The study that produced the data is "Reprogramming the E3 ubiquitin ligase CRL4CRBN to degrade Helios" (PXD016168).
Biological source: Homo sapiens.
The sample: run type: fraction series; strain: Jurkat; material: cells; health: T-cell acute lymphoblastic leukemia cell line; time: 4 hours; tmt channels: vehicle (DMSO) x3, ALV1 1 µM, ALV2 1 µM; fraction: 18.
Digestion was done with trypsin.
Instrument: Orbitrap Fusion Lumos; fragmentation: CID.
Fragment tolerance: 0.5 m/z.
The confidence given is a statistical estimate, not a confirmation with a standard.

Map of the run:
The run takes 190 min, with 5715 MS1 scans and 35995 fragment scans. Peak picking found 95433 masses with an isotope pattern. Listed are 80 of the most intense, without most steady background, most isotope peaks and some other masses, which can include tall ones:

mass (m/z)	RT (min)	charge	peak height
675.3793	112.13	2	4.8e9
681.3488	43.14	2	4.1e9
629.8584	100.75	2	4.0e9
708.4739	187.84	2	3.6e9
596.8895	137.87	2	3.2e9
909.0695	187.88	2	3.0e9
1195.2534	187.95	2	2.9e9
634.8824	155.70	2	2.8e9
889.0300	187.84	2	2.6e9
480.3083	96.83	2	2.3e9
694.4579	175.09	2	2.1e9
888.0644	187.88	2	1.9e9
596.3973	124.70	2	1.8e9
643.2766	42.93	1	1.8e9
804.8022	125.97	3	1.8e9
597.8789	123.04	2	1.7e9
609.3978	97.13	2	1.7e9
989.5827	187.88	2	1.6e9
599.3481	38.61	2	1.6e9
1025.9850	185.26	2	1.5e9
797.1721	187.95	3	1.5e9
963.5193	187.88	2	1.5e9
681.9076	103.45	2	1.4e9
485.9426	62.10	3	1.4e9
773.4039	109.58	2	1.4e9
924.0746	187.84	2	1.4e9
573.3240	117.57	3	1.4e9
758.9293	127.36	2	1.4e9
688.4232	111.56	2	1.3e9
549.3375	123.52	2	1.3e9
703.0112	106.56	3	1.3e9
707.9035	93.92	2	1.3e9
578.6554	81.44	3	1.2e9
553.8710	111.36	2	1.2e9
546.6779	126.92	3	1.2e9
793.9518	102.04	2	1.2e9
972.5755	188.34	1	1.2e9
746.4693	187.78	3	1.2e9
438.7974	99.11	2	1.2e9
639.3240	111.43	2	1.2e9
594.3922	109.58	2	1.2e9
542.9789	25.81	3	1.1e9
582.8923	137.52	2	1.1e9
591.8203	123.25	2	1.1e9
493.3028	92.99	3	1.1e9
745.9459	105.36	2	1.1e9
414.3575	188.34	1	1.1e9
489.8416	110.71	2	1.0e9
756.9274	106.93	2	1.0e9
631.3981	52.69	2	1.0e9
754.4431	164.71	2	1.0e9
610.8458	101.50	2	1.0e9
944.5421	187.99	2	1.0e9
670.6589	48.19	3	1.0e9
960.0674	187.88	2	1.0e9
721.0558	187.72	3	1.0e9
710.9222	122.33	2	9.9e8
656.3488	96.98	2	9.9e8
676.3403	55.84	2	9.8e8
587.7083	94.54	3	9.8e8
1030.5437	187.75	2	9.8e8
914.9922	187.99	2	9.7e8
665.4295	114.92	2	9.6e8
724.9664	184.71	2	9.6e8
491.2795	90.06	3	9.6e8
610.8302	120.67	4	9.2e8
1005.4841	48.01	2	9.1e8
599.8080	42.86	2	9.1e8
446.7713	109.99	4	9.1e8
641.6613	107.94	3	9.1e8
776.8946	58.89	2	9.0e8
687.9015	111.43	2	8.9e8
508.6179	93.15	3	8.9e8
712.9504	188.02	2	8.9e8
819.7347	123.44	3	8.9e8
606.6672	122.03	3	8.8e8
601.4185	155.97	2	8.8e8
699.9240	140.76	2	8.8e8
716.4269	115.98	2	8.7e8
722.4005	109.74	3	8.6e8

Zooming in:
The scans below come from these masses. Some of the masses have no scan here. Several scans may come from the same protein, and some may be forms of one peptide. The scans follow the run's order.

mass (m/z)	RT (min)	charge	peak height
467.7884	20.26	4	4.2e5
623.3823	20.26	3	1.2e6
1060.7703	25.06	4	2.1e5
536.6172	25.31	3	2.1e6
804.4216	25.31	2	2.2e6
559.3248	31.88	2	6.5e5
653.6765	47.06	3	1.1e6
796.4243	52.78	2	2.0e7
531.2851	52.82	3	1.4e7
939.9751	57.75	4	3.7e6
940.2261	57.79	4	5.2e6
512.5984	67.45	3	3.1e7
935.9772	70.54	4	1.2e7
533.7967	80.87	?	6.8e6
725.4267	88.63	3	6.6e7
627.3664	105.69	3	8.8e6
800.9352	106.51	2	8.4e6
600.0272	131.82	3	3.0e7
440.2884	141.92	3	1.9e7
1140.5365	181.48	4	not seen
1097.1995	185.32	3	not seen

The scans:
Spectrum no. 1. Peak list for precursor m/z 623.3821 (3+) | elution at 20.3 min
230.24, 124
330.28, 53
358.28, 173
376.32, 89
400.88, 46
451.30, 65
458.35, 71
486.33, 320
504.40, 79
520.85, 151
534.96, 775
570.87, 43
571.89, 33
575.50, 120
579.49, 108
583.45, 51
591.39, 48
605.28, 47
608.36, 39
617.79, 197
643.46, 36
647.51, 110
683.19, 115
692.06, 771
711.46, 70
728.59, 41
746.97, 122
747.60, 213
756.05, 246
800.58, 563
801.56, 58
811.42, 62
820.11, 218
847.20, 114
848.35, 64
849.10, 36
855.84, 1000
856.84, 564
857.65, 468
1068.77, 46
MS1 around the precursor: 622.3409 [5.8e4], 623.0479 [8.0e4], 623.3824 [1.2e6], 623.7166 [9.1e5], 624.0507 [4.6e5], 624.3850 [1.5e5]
Candidate: (tmt)-QQPQK(tmt)PQAQK(tmt) (firm, 99%)
From: Protein RRP5 homolog (PDCD11, Q14690)
Assigned peaks:
230.24, 124 ?
330.28, 53 a1+
358.28, 173 b1+
376.32, 89 y1+
400.88, 46 y5++
451.30, 65 ?
458.35, 71 a2+
486.33, 320 b2+
504.40, 79 y2+
520.85, 151 ?
534.96, 775 b5++
570.87, 43 ?
571.89, 33 ?
575.50, 120 y3+
579.49, 108 y6++
583.45, 51 ?
591.39, 48 ?
605.28, 47 ?
608.36, 39 ?
617.79, 197 precursor-H2O+++
643.46, 36 y7++
647.51, 110 b7++
683.19, 115 b8++
692.06, 771 y8++
711.46, 70 b4+
728.59, 41 ?
746.97, 122 b9++
747.60, 213 ?
756.05, 246 y9++
800.58, 563 y5+
801.56, 58 y5+ isotope
811.42, 62 ?
820.11, 218 ?
847.20, 114 ?
848.35, 64 ?
849.10, 36 ?
855.84, 1000 ?
856.84, 564 ?
857.65, 468 ?
1068.77, 46 b5+

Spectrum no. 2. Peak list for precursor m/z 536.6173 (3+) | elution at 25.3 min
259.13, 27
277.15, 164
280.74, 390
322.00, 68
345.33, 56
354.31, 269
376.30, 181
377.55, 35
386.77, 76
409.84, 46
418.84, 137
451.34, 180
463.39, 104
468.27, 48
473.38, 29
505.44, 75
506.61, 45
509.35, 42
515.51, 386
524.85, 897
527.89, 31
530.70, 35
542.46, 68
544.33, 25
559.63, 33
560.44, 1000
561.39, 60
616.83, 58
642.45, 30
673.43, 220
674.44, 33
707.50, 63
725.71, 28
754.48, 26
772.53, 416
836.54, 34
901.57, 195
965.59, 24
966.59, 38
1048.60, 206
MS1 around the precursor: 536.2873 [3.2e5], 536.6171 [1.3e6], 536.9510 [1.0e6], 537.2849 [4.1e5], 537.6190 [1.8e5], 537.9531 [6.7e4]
Candidate: (tmt)-GQEEVEM(ox)PSK(tmt) (firm, 99%)
From: Protein RRP5 homolog (PDCD11, Q14690)
Assigned peaks:
259.13, 27 ?
277.15, 164 ?
280.74, 390 y3++
322.00, 68 ?
345.33, 56 ?
354.31, 269 y4++
376.30, 181 y1+
377.55, 35 ?
386.77, 76 b5++
409.84, 46 y5-H2O++
418.84, 137 y5++
451.34, 180 b6++
463.39, 104 y2+
468.27, 48 y6++
473.38, 29 ?
505.44, 75 ?
506.61, 45 ?
509.35, 42 ?
515.51, 386 ?
524.85, 897 b7++
527.89, 31 ?
530.70, 35 ?
542.46, 68 y3-H2O+
544.33, 25 b3+
559.63, 33 ?
560.44, 1000 y3+
561.39, 60 y3+ isotope
616.83, 58 b9++
642.45, 30 ?
673.43, 220 b4+
674.44, 33 b4+ isotope
707.50, 63 y4+
725.71, 28 ?
754.48, 26 b5-H2O+
772.53, 416 b5+
836.54, 34 y5+
901.57, 195 b6+
965.59, 24 ?
966.59, 38 ?
1048.60, 206 b7+

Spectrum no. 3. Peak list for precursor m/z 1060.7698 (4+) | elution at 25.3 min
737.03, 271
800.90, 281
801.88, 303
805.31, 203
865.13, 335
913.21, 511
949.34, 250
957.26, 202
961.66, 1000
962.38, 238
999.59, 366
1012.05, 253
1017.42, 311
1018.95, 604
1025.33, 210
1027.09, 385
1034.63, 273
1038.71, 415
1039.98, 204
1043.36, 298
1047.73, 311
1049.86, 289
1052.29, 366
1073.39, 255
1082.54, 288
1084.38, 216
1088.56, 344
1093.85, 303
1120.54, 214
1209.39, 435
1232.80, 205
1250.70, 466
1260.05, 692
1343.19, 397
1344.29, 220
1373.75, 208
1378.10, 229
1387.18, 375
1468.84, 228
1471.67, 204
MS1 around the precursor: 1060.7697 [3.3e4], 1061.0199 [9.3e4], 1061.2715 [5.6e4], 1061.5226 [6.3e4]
Candidate: (tmt)-TQSEESRPQSLQQPATSTTETPASPAHTTPQTQSTSGR (good, 90%)
From: Cyclic AMP-dependent transcription factor ATF-2 (ATF2, P15336)
Assigned peaks:
737.03, 271 b11++
800.90, 281 b12++
801.88, 303 ?
805.31, 203 ?
865.13, 335 b13++
913.21, 511 ?
949.34, 250 b15++
957.26, 202 ?
961.66, 1000 y9+
962.38, 238 ?
999.59, 366 b16++
1012.05, 253 ?
1017.42, 311 ?
1018.95, 604 ?
1025.33, 210 ?
1027.09, 385 ?
1034.63, 273 ?
1038.71, 415 ?
1039.98, 204 ?
1043.36, 298 b17++
1047.73, 311 ?
1049.86, 289 ?
1052.29, 366 ?
1073.39, 255 ?
1082.54, 288 ?
1084.38, 216 ?
1088.56, 344 ?
1093.85, 303 b18++ or b29+++
1120.54, 214 ?
1209.39, 435 ?
1232.80, 205 ?
1250.70, 466 ?
1260.05, 692 ?
1343.19, 397 b23++
1344.29, 220 ?
1373.75, 208 ?
1378.10, 229 ?
1387.18, 375 ?
1468.84, 228 y14+
1471.67, 204 ?

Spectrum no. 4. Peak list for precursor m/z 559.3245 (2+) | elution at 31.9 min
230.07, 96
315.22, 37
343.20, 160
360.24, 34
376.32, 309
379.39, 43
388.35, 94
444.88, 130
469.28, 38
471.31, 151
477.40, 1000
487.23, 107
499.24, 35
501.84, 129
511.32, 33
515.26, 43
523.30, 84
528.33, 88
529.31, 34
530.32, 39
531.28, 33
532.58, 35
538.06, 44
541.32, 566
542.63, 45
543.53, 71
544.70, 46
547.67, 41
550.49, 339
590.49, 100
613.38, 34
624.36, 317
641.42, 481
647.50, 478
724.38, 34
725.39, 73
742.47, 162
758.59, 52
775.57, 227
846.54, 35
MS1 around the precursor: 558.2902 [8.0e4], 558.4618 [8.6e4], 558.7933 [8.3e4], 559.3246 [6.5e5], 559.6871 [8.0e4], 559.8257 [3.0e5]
Candidate: not identified

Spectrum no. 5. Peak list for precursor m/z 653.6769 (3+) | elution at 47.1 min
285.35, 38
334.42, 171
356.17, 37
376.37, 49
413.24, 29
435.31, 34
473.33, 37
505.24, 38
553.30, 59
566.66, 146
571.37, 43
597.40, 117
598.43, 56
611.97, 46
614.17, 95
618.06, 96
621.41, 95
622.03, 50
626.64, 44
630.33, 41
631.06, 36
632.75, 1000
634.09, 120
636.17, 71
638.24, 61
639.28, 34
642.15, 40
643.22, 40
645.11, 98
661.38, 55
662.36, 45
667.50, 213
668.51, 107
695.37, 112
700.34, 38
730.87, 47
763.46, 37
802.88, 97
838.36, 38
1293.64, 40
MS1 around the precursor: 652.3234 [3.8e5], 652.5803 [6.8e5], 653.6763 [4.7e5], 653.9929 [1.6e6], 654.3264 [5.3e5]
Candidate: (ac)-GNAAGSAEQPAGPAAPPPK(tmt) (firm, 99%)
From: Formin-like protein 1 (FMNL1, O95466)
Assigned peaks:
285.35, 38 b3+
334.42, 171 y4++
356.17, 37 b4+
376.37, 49 y1+
413.24, 29 b5+
435.31, 34 ?
473.33, 37 y2+
505.24, 38 ?
553.30, 59 ?
566.66, 146 y10++
571.37, 43 b7+
597.40, 117 ?
598.43, 56 ?
611.97, 46 ?
614.17, 95 ?
618.06, 96 ?
621.41, 95 ?
622.03, 50 ?
626.64, 44 ?
630.33, 41 y11++
631.06, 36 ?
632.75, 1000 ?
634.09, 120 ?
636.17, 71 ?
638.24, 61 ?
639.28, 34 ?
642.15, 40 ?
643.22, 40 ?
645.11, 98 ?
661.38, 55 ?
662.36, 45 ?
667.50, 213 y4+
668.51, 107 y4+ isotope
695.37, 112 b16++ or y12++
700.34, 38 b8+
730.87, 47 ?
763.46, 37 ?
802.88, 97 y15++
838.36, 38 y16++
1293.64, 40 ?

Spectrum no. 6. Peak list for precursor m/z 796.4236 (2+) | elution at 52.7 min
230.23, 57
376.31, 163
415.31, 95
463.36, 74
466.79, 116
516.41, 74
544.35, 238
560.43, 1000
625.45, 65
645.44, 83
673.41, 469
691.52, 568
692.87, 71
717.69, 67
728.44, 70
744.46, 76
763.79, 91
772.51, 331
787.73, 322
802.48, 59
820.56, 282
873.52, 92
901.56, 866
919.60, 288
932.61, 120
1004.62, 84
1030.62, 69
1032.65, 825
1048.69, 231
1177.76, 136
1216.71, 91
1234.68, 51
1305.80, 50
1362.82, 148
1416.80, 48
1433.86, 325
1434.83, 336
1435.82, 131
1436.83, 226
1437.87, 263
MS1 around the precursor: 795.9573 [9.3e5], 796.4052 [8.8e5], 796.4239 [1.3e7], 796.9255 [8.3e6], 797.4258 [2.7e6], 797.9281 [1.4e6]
Against scan 2, the neutral mass is about 16.00 Da lighter. The peaks in common include scan 2's b3+, b4+, b5+, b6+, y1+, y2+ and y3+. Shifted by that mass: that scan's b7+ to 1032.65, y4+ to 691.52, y5+ to 820.56.
Candidate: (tmt)-GQEEVEMPSK(tmt) (firm, 99%)
From: Protein RRP5 homolog (PDCD11, Q14690)
Assigned peaks:
230.23, 57 ?
376.31, 163 y1+
415.31, 95 b2+
463.36, 74 y2+
466.79, 116 ?
516.41, 74 a3+
544.35, 238 b3+
560.43, 1000 y3+
625.45, 65 ?
645.44, 83 a4+
673.41, 469 b4+
691.52, 568 y4+
692.87, 71 ?
717.69, 67 ?
728.44, 70 ?
744.46, 76 a5+
763.79, 91 ?
772.51, 331 b5+
787.73, 322 precursor-H2O++
802.48, 59 y5-H2O+
820.56, 282 y5+
873.52, 92 a6+
901.56, 866 b6+
919.60, 288 y6+
932.61, 120 ?
1004.62, 84 a7+
1030.62, 69 y7-H2O+
1032.65, 825 b7+
1048.69, 231 y7+
1177.76, 136 y8+
1216.71, 91 b9+
1234.68, 51 ?
1305.80, 50 y9+
1362.82, 148 ?
1416.80, 48 ?
1433.86, 325 ?
1434.83, 336 ?
1435.82, 131 ?
1436.83, 226 ?
1437.87, 263 ?

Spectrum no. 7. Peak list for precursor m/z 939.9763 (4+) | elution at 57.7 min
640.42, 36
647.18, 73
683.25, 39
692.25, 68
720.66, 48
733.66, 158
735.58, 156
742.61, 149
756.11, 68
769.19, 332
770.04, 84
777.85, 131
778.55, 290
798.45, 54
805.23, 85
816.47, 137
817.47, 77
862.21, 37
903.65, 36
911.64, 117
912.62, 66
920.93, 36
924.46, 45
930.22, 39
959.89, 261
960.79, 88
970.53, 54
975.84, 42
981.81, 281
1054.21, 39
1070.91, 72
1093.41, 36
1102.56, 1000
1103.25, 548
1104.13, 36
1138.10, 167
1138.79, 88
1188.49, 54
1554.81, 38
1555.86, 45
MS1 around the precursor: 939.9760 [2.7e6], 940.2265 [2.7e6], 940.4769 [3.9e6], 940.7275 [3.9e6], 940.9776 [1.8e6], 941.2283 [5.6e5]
Candidate: (tmt)-SHMSGSPGPGGSNTAPSTPVIGGSDK(tmt)PGM(ox)EEK(tmt) (good, 90%)
From: Extended synaptotagmin-2 (ESYT2, A0FGR8)
Assigned peaks:
640.42, 36 ?
647.18, 73 ?
683.25, 39 ?
692.25, 68 ?
720.66, 48 ?
733.66, 158 ?
735.58, 156 ?
742.61, 149 b14++
756.11, 68 ?
769.19, 332 ?
770.04, 84 ?
777.85, 131 b15++
778.55, 290 ?
798.45, 54 b6-H2O+
805.23, 85 y11++
816.47, 137 b6+
817.47, 77 b6+ isotope
862.21, 37 ?
903.65, 36 ?
911.64, 117 ?
912.62, 66 ?
920.93, 36 ?
924.46, 45 ?
930.22, 39 ?
959.89, 261 b19-H2O++ or y14++
960.79, 88 ?
970.53, 54 b8+
975.84, 42 ?
981.81, 281 ?
1054.21, 39 ?
1070.91, 72 ?
1093.41, 36 ?
1102.56, 1000 y17++
1103.25, 548 b22++
1104.13, 36 ?
1138.10, 167 y18++
1138.79, 88 ?
1188.49, 54 y19++
1554.81, 38 b15+
1555.86, 45 b15+ isotope

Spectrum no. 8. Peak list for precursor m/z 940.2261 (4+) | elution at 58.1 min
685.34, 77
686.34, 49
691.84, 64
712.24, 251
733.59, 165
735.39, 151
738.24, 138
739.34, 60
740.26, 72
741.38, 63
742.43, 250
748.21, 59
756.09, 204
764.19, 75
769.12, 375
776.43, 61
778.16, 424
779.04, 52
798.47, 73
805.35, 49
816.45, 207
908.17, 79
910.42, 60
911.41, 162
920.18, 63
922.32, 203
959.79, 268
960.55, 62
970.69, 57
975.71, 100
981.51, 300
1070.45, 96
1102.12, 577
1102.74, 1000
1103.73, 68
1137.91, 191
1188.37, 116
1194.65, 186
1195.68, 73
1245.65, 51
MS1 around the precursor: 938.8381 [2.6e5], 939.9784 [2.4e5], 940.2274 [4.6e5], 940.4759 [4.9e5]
Candidate: (tmt)-SHMSGSPGPGGSNTAPSTPVIGGSDK(tmt)PGM(ox)EEK(tmt) with an M+1 precursor (good, 90%)
From: Extended synaptotagmin-2 (ESYT2, A0FGR8)
Assigned peaks:
685.34, 77 ?
686.34, 49 ?
691.84, 64 b13++
712.24, 251 ?
733.59, 165 ?
735.39, 151 y17+++
738.24, 138 ?
739.34, 60 ?
740.26, 72 ?
741.38, 63 ?
742.43, 250 b14++
748.21, 59 ?
756.09, 204 ?
764.19, 75 ?
769.12, 375 ?
776.43, 61 y10++
778.16, 424 b15++
779.04, 52 ?
798.47, 73 b6-H2O+
805.35, 49 ?
816.45, 207 b6+
908.17, 79 ?
910.42, 60 ?
911.41, 162 b18-H2O++ or y13++
920.18, 63 ?
922.32, 203 ?
959.79, 268 y14++ or b19-H2O++
960.55, 62 ?
970.69, 57 ?
975.71, 100 ?
981.51, 300 y26+++
1070.45, 96 ?
1102.12, 577 y17++ or y30+++
1102.74, 1000 ?
1103.73, 68 ?
1137.91, 191 y18++
1188.37, 116 y19++
1194.65, 186 ?
1195.68, 73 ?
1245.65, 51 ?

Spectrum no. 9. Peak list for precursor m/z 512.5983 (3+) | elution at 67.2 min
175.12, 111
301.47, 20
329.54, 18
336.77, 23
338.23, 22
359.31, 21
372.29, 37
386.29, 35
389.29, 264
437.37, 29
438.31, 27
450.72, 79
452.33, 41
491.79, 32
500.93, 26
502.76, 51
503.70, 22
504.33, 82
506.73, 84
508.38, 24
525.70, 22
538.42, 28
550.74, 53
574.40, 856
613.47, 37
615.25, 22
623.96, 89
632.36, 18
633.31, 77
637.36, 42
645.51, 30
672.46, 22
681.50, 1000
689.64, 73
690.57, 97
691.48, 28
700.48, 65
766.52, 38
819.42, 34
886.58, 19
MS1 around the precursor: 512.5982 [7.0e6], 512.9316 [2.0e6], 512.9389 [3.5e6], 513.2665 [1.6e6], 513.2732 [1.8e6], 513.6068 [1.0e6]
Candidate: (tmt)-RPFSWEDVDR (firm, 99%)
From: Bromodomain-containing protein 1 (BRD1, O95696)
Assigned peaks:
175.12, 111 y1+
301.47, 20 ?
329.54, 18 ?
336.77, 23 ?
338.23, 22 ?
359.31, 21 b4++
372.29, 37 y3-NH3+
386.29, 35 b1+
389.29, 264 y3+
437.37, 29 ?
438.31, 27 ?
450.72, 79 ?
452.33, 41 b5++
491.79, 32 ?
500.93, 26 ?
502.76, 51 ?
503.70, 22 ?
504.33, 82 y4+
506.73, 84 precursor-H2O+++
508.38, 24 ?
525.70, 22 ?
538.42, 28 ?
550.74, 53 ?
574.40, 856 b7++
613.47, 37 b3-NH3+
615.25, 22 ?
623.96, 89 b8++
632.36, 18 ?
633.31, 77 y5+
637.36, 42 ?
645.51, 30 ?
672.46, 22 ?
681.50, 1000 b9++
689.64, 73 ?
690.57, 97 ?
691.48, 28 ?
700.48, 65 b4-NH3+
766.52, 38 ?
819.42, 34 y6+
886.58, 19 ?

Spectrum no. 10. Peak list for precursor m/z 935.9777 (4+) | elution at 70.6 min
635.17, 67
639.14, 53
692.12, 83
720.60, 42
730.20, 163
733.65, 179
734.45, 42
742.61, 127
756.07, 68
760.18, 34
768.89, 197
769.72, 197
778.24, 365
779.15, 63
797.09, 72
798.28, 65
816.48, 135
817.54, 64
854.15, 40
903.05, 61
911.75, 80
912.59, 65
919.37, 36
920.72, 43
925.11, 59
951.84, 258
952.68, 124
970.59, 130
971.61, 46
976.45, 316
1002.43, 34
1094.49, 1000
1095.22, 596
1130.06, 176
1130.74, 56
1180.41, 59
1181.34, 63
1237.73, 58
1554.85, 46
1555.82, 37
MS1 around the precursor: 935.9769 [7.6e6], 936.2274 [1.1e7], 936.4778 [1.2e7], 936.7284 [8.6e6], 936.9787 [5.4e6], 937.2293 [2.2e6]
Against scan 7, the neutral mass is about 15.99 Da lighter. Recurring here: that scan's b6+, b8+, b14++, b15+ and b15++. Moved by the same mass, divided by the ion's charge: that scan's y11++ to 797.09, y17++ to 1094.49, y18++ to 1130.06, y19++ to 1180.41.
Candidate: (tmt)-SHMSGSPGPGGSNTAPSTPVIGGSDK(tmt)PGMEEK(tmt) (good, 90%)
From: Extended synaptotagmin-2 (ESYT2, A0FGR8)
Assigned peaks:
635.17, 67 b12++
639.14, 53 y7++
692.12, 83 b13++
720.60, 42 ?
730.20, 163 y17+++
733.65, 179 b14-H2O++
734.45, 42 ?
742.61, 127 b14++
756.07, 68 ?
760.18, 34 ?
768.89, 197 y10++ or b15-H2O++
769.72, 197 ?
778.24, 365 b15++
779.15, 63 ?
797.09, 72 y11++
798.28, 65 ?
816.48, 135 b6+
817.54, 64 b6+ isotope
854.15, 40 ?
903.05, 61 y13++
911.75, 80 ?
912.59, 65 ?
919.37, 36 y6+
920.72, 43 b18++
925.11, 59 ?
951.84, 258 y14++
952.68, 124 ?
970.59, 130 b8+
971.61, 46 b8+ isotope
976.45, 316 ?
1002.43, 34 ?
1094.49, 1000 y17++
1095.22, 596 ?
1130.06, 176 y18++
1130.74, 56 ?
1180.41, 59 y19++
1181.34, 63 ?
1237.73, 58 ?
1554.85, 46 b15+
1555.82, 37 b15+ isotope

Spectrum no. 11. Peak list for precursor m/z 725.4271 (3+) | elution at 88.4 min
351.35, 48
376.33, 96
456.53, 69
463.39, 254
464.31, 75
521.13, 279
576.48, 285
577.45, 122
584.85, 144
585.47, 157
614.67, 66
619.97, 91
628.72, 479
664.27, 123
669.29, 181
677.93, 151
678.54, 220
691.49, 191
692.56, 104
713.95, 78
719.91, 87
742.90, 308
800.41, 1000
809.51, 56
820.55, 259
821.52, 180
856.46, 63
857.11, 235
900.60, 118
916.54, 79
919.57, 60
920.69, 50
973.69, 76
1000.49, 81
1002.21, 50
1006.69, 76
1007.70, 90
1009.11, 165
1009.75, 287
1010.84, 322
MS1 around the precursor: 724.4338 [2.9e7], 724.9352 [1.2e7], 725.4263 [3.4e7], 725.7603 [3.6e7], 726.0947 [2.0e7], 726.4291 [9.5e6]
Candidate: (tmt)-NK(tmt)PLEQSVEDLSK(tmt) (firm, 99%)
From: Formin-like protein 1 (FMNL1, O95466)
Assigned peaks:
351.35, 48 b2++
376.33, 96 y1+
456.53, 69 b4++
463.39, 254 y2+
464.31, 75 y2+ isotope
521.13, 279 b5++
576.48, 285 y3+
577.45, 122 y3+ isotope
584.85, 144 b6++
585.47, 157 ?
614.67, 66 ?
619.97, 91 ?
628.72, 479 b7++
664.27, 123 ?
669.29, 181 ?
677.93, 151 b8++
678.54, 220 ?
691.49, 191 y4+
692.56, 104 y4+ isotope
713.95, 78 ?
719.91, 87 ?
742.90, 308 b9++
800.41, 1000 b10++
809.51, 56 ?
820.55, 259 y5+
821.52, 180 ?
856.46, 63 b11++
857.11, 235 ?
900.60, 118 ?
916.54, 79 ?
919.57, 60 y6+
920.69, 50 ?
973.69, 76 ?
1000.49, 81 ?
1002.21, 50 ?
1006.69, 76 y7+
1007.70, 90 ?
1009.11, 165 ?
1009.75, 287 ?
1010.84, 322 ?

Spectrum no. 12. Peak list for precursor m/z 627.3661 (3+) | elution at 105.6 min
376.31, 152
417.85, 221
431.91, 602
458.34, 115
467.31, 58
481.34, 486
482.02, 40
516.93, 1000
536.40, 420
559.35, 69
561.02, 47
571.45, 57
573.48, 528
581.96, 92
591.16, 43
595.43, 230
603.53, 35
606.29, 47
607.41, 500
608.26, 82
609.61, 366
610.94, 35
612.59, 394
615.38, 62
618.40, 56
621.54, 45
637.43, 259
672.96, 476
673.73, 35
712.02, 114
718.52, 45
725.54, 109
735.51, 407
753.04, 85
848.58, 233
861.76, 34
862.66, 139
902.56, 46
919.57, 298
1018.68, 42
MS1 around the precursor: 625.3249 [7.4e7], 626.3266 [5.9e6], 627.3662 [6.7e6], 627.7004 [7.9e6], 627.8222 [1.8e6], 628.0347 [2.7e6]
Candidate: (tmt)-LDLPGHVALQAC(cam)K(tmt) (firm, 99%)
From: Isoform 2 of Utrophin (UTRN, P46939-2)
Assigned peaks:
376.31, 152 y1+
417.85, 221 ?
431.91, 602 b6++
458.34, 115 b2+
467.31, 58 ?
481.34, 486 b7++
482.02, 40 ?
516.93, 1000 b8++
536.40, 420 y2+
559.35, 69 ?
561.02, 47 ?
571.45, 57 b3+
573.48, 528 b9++
581.96, 92 ?
591.16, 43 ?
595.43, 230 ?
603.53, 35 ?
606.29, 47 ?
607.41, 500 y3+
608.26, 82 y3+ isotope
609.61, 366 ?
610.94, 35 ?
612.59, 394 ?
615.38, 62 ?
618.40, 56 ?
621.54, 45 precursor-H2O+++
637.43, 259 b10++
672.96, 476 b11++
673.73, 35 ?
712.02, 114 y11++
718.52, 45 y4-NH3+
725.54, 109 b5+
735.51, 407 y4+
753.04, 85 b12++
848.58, 233 y5+
861.76, 34 ?
862.66, 139 b6+
902.56, 46 y6-NH3+
919.57, 298 y6+
1018.68, 42 y7+

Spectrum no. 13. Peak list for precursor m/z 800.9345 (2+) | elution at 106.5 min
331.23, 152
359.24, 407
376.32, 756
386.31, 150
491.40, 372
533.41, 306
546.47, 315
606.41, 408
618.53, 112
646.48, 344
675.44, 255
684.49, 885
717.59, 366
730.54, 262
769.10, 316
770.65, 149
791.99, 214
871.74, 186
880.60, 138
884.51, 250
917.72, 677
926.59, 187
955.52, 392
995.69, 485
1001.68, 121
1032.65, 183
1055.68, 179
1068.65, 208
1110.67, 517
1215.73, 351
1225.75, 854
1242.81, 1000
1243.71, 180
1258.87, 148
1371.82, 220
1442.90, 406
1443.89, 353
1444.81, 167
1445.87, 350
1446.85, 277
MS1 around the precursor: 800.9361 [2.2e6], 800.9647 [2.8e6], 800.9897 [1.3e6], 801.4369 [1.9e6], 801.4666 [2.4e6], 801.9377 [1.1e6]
Candidate: (tmt)-GVFIAYDDDK(tmt) (firm, 99%)
From: WD repeat-containing protein 19 (WDR19, Q8NEZ3)
Assigned peaks:
331.23, 152 ?
359.24, 407 ?
376.32, 756 y1+
386.31, 150 b2+
491.40, 372 y2+
533.41, 306 b3+
546.47, 315 ?
606.41, 408 y3+
618.53, 112 a4+
646.48, 344 b4+
675.44, 255 ?
684.49, 885 ?
717.59, 366 b5+
730.54, 262 ?
769.10, 316 ?
770.65, 149 ?
791.99, 214 precursor-H2O++
871.74, 186 ?
880.60, 138 b6+
884.51, 250 y5+
917.72, 677 ?
926.59, 187 ?
955.52, 392 y6+
995.69, 485 b7+
1001.68, 121 ?
1032.65, 183 ?
1055.68, 179 ?
1068.65, 208 y7+
1110.67, 517 b8+
1215.73, 351 y8+
1225.75, 854 b9+
1242.81, 1000 ?
1243.71, 180 ?
1258.87, 148 ?
1371.82, 220 ?
1442.90, 406 ?
1443.89, 353 ?
1444.81, 167 ?
1445.87, 350 ?
1446.85, 277 ?

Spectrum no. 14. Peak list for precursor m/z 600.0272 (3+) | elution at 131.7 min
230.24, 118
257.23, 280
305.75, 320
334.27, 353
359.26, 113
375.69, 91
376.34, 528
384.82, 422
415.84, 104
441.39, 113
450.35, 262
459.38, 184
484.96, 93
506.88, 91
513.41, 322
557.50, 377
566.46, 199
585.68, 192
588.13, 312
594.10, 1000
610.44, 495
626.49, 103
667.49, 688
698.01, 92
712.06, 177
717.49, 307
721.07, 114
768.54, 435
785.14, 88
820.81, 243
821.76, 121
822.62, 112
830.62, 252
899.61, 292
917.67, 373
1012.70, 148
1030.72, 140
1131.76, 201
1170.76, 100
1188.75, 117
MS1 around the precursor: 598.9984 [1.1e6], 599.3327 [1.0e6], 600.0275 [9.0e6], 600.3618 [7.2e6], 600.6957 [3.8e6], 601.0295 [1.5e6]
Candidate: (tmt)-TLLC(cam)LSLTGPHK(tmt) (firm, 99%)
From: Protein RRP5 homolog (PDCD11, Q14690)
Assigned peaks:
230.24, 118 ?
257.23, 280 y2++
305.75, 320 y3++
334.27, 353 y4++
359.26, 113 y1-NH3+ or b4++
375.69, 91 ?
376.34, 528 y1+
384.82, 422 y5++
415.84, 104 b5++
441.39, 113 y6++
450.35, 262 b6-H2O++
459.38, 184 b6++
484.96, 93 y7++
506.88, 91 b7-H2O++
513.41, 322 y2+
557.50, 377 b3+
566.46, 199 b8++
585.68, 192 ?
588.13, 312 ?
594.10, 1000 precursor-H2O+++
610.44, 495 y3+
626.49, 103 ?
667.49, 688 y4+
698.01, 92 ?
712.06, 177 b11++
717.49, 307 b4+
721.07, 114 ?
768.54, 435 y5+
785.14, 88 ?
820.81, 243 ?
821.76, 121 ?
822.62, 112 ?
830.62, 252 b5+
899.61, 292 b6-H2O+
917.67, 373 b6+
1012.70, 148 b7-H2O+
1030.72, 140 b7+
1131.76, 201 b8+
1170.76, 100 b9-H2O+
1188.75, 117 b9+

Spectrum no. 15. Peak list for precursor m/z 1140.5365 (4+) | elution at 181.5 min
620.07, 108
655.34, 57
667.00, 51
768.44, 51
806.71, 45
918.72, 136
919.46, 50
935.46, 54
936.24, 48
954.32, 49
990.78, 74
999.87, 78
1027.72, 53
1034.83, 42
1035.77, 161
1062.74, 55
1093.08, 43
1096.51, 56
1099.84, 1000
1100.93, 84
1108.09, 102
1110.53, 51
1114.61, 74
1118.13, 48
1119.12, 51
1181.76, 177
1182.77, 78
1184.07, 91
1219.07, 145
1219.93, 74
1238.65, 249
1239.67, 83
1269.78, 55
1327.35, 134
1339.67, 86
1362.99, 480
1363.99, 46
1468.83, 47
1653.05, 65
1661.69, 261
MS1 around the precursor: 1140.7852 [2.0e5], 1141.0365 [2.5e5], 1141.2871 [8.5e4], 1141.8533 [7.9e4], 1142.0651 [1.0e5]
Candidate: (tmt)-K(tmt)EPDAEPAEGEEEEAQPAATDAPNGDLTPEMILSMM(ox)DR (tentative, 45%); or (tmt)-K(tmt)EPDAEPAEGEEEEAQPAATDAPNGDLTPEMILSM(ox)MDR (tentative, 40%)
Too few site-determining ions to place the modification firmly.
From: Transcriptional repressor CTCF (CTCF, P49711)
Assigned peaks for the first candidate:
620.07, 108 y10++
655.34, 57 y5+
667.00, 51 ?
768.44, 51 y6+
806.71, 45 b11++
918.72, 136 y16++
919.46, 50 ?
935.46, 54 b13++
936.24, 48 ?
954.32, 49 ?
990.78, 74 ?
999.87, 78 ?
1027.72, 53 ?
1034.83, 42 ?
1035.77, 161 b15++
1062.74, 55 ?
1093.08, 43 ?
1096.51, 56 ?
1099.84, 1000 b16++
1100.93, 84 ?
1108.09, 102 ?
1110.53, 51 ?
1114.61, 74 ?
1118.13, 48 ?
1119.12, 51 ?
1181.76, 177 y22++
1182.77, 78 ?
1184.07, 91 b18++
1219.07, 145 b19++
1219.93, 74 ?
1238.65, 249 y10+
1239.67, 83 y10+ isotope
1269.78, 55 b20++
1327.35, 134 b21++
1339.67, 86 y11+
1362.99, 480 b22++
1363.99, 46 ?
1468.83, 47 ?
1653.05, 65 ?
1661.69, 261 b28++

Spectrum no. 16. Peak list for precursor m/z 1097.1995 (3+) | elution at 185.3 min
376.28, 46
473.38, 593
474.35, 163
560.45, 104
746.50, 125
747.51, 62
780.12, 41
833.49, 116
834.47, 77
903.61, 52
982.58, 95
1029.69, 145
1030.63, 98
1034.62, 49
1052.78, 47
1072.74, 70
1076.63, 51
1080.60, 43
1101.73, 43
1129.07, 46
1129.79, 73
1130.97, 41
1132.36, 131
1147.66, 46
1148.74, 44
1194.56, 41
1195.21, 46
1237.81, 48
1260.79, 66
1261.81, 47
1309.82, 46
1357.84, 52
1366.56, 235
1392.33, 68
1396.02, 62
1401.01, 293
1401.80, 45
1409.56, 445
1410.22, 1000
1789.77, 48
Candidate: (tmt)-GSATAESPVAC(cam)SNSC(cam)SSFILMDDLSPK(tmt) (good, 90%)
From: PABIR family member 2 (PABIR2, Q7Z309)
Assigned peaks:
376.28, 46 y1+
473.38, 593 y2+
474.35, 163 y2+ isotope
560.45, 104 y3+
746.50, 125 b6+
747.51, 62 b6+ isotope
780.12, 41 ?
833.49, 116 b7+
834.47, 77 b7+ isotope
903.61, 52 y6+
982.58, 95 ?
1029.69, 145 b9+
1030.63, 98 b9+ isotope
1034.62, 49 y7+
1052.78, 47 ?
1072.74, 70 ?
1076.63, 51 ?
1080.60, 43 ?
1101.73, 43 ?
1129.07, 46 ?
1129.79, 73 y8-H2O+
1130.97, 41 y8-H2O+ isotope
1132.36, 131 ?
1147.66, 46 y8+
1148.74, 44 ?
1194.56, 41 ?
1195.21, 46 ?
1237.81, 48 ?
1260.79, 66 y9+
1261.81, 47 y9+ isotope
1309.82, 46 ?
1357.84, 52 ?
1366.56, 235 ?
1392.33, 68 ?
1396.02, 62 ?
1401.01, 293 ?
1401.80, 45 ?
1409.56, 445 b25++
1410.22, 1000 ?
1789.77, 48 ?

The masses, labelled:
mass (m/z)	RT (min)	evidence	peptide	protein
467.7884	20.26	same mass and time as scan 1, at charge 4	(tmt)-QQPQK(tmt)PQAQK(tmt)	PDCD11
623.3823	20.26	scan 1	(tmt)-QQPQK(tmt)PQAQK(tmt)	PDCD11
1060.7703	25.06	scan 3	(tmt)-TQSEESRPQSLQQPATSTTETPASPAHTTPQTQSTSGR	ATF2
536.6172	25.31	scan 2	(tmt)-GQEEVEM(ox)PSK(tmt)	PDCD11
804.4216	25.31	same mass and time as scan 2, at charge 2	(tmt)-GQEEVEM(ox)PSK(tmt)	PDCD11
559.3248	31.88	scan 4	unassigned	-
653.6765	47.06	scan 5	(ac)-GNAAGSAEQPAGPAAPPPK(tmt)	FMNL1
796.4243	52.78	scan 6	(tmt)-GQEEVEMPSK(tmt)	PDCD11
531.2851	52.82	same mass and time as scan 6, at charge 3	(tmt)-GQEEVEMPSK(tmt)	PDCD11
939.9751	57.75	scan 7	(tmt)-SHMSGSPGPGGSNTAPSTPVIGGSDK(tmt)PGM(ox)EEK(tmt)	ESYT2
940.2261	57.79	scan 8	(tmt)-SHMSGSPGPGGSNTAPSTPVIGGSDK(tmt)PGM(ox)EEK(tmt) with an M+1 precursor	ESYT2
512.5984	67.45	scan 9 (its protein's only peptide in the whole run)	(tmt)-RPFSWEDVDR	BRD1 (rests on one peptide)
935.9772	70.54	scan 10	(tmt)-SHMSGSPGPGGSNTAPSTPVIGGSDK(tmt)PGMEEK(tmt)	ESYT2
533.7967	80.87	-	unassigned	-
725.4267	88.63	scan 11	(tmt)-NK(tmt)PLEQSVEDLSK(tmt)	FMNL1
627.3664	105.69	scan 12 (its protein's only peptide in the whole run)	(tmt)-LDLPGHVALQAC(cam)K(tmt)	UTRN (rests on one peptide)
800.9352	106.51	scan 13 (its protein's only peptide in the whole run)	(tmt)-GVFIAYDDDK(tmt)	WDR19 (rests on one peptide)
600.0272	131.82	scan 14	(tmt)-TLLC(cam)LSLTGPHK(tmt)	PDCD11
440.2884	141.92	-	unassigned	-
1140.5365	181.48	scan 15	(tmt)-K(tmt)EPDAEPAEGEEEEAQPAATDAPNGDLTPEMILSMM(ox)DR (site uncertain)	CTCF
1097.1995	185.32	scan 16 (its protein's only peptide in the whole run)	(tmt)-GSATAESPVAC(cam)SNSC(cam)SSFILMDDLSPK(tmt)	PABIR2 (rests on one peptide)

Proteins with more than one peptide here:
- Scans 1, 2, 6 and 14: 3 peptides of Protein RRP5 homolog (PDCD11, Q14690). These scans cover residues 1215-1226, 1446-1455 and 1458-1467 of its 1871 residues.
- Scans 5 and 11: 2 peptides of Formin-like protein 1 (FMNL1, O95466). These scans cover residues 2-20 and 178-190 of its 1100 residues.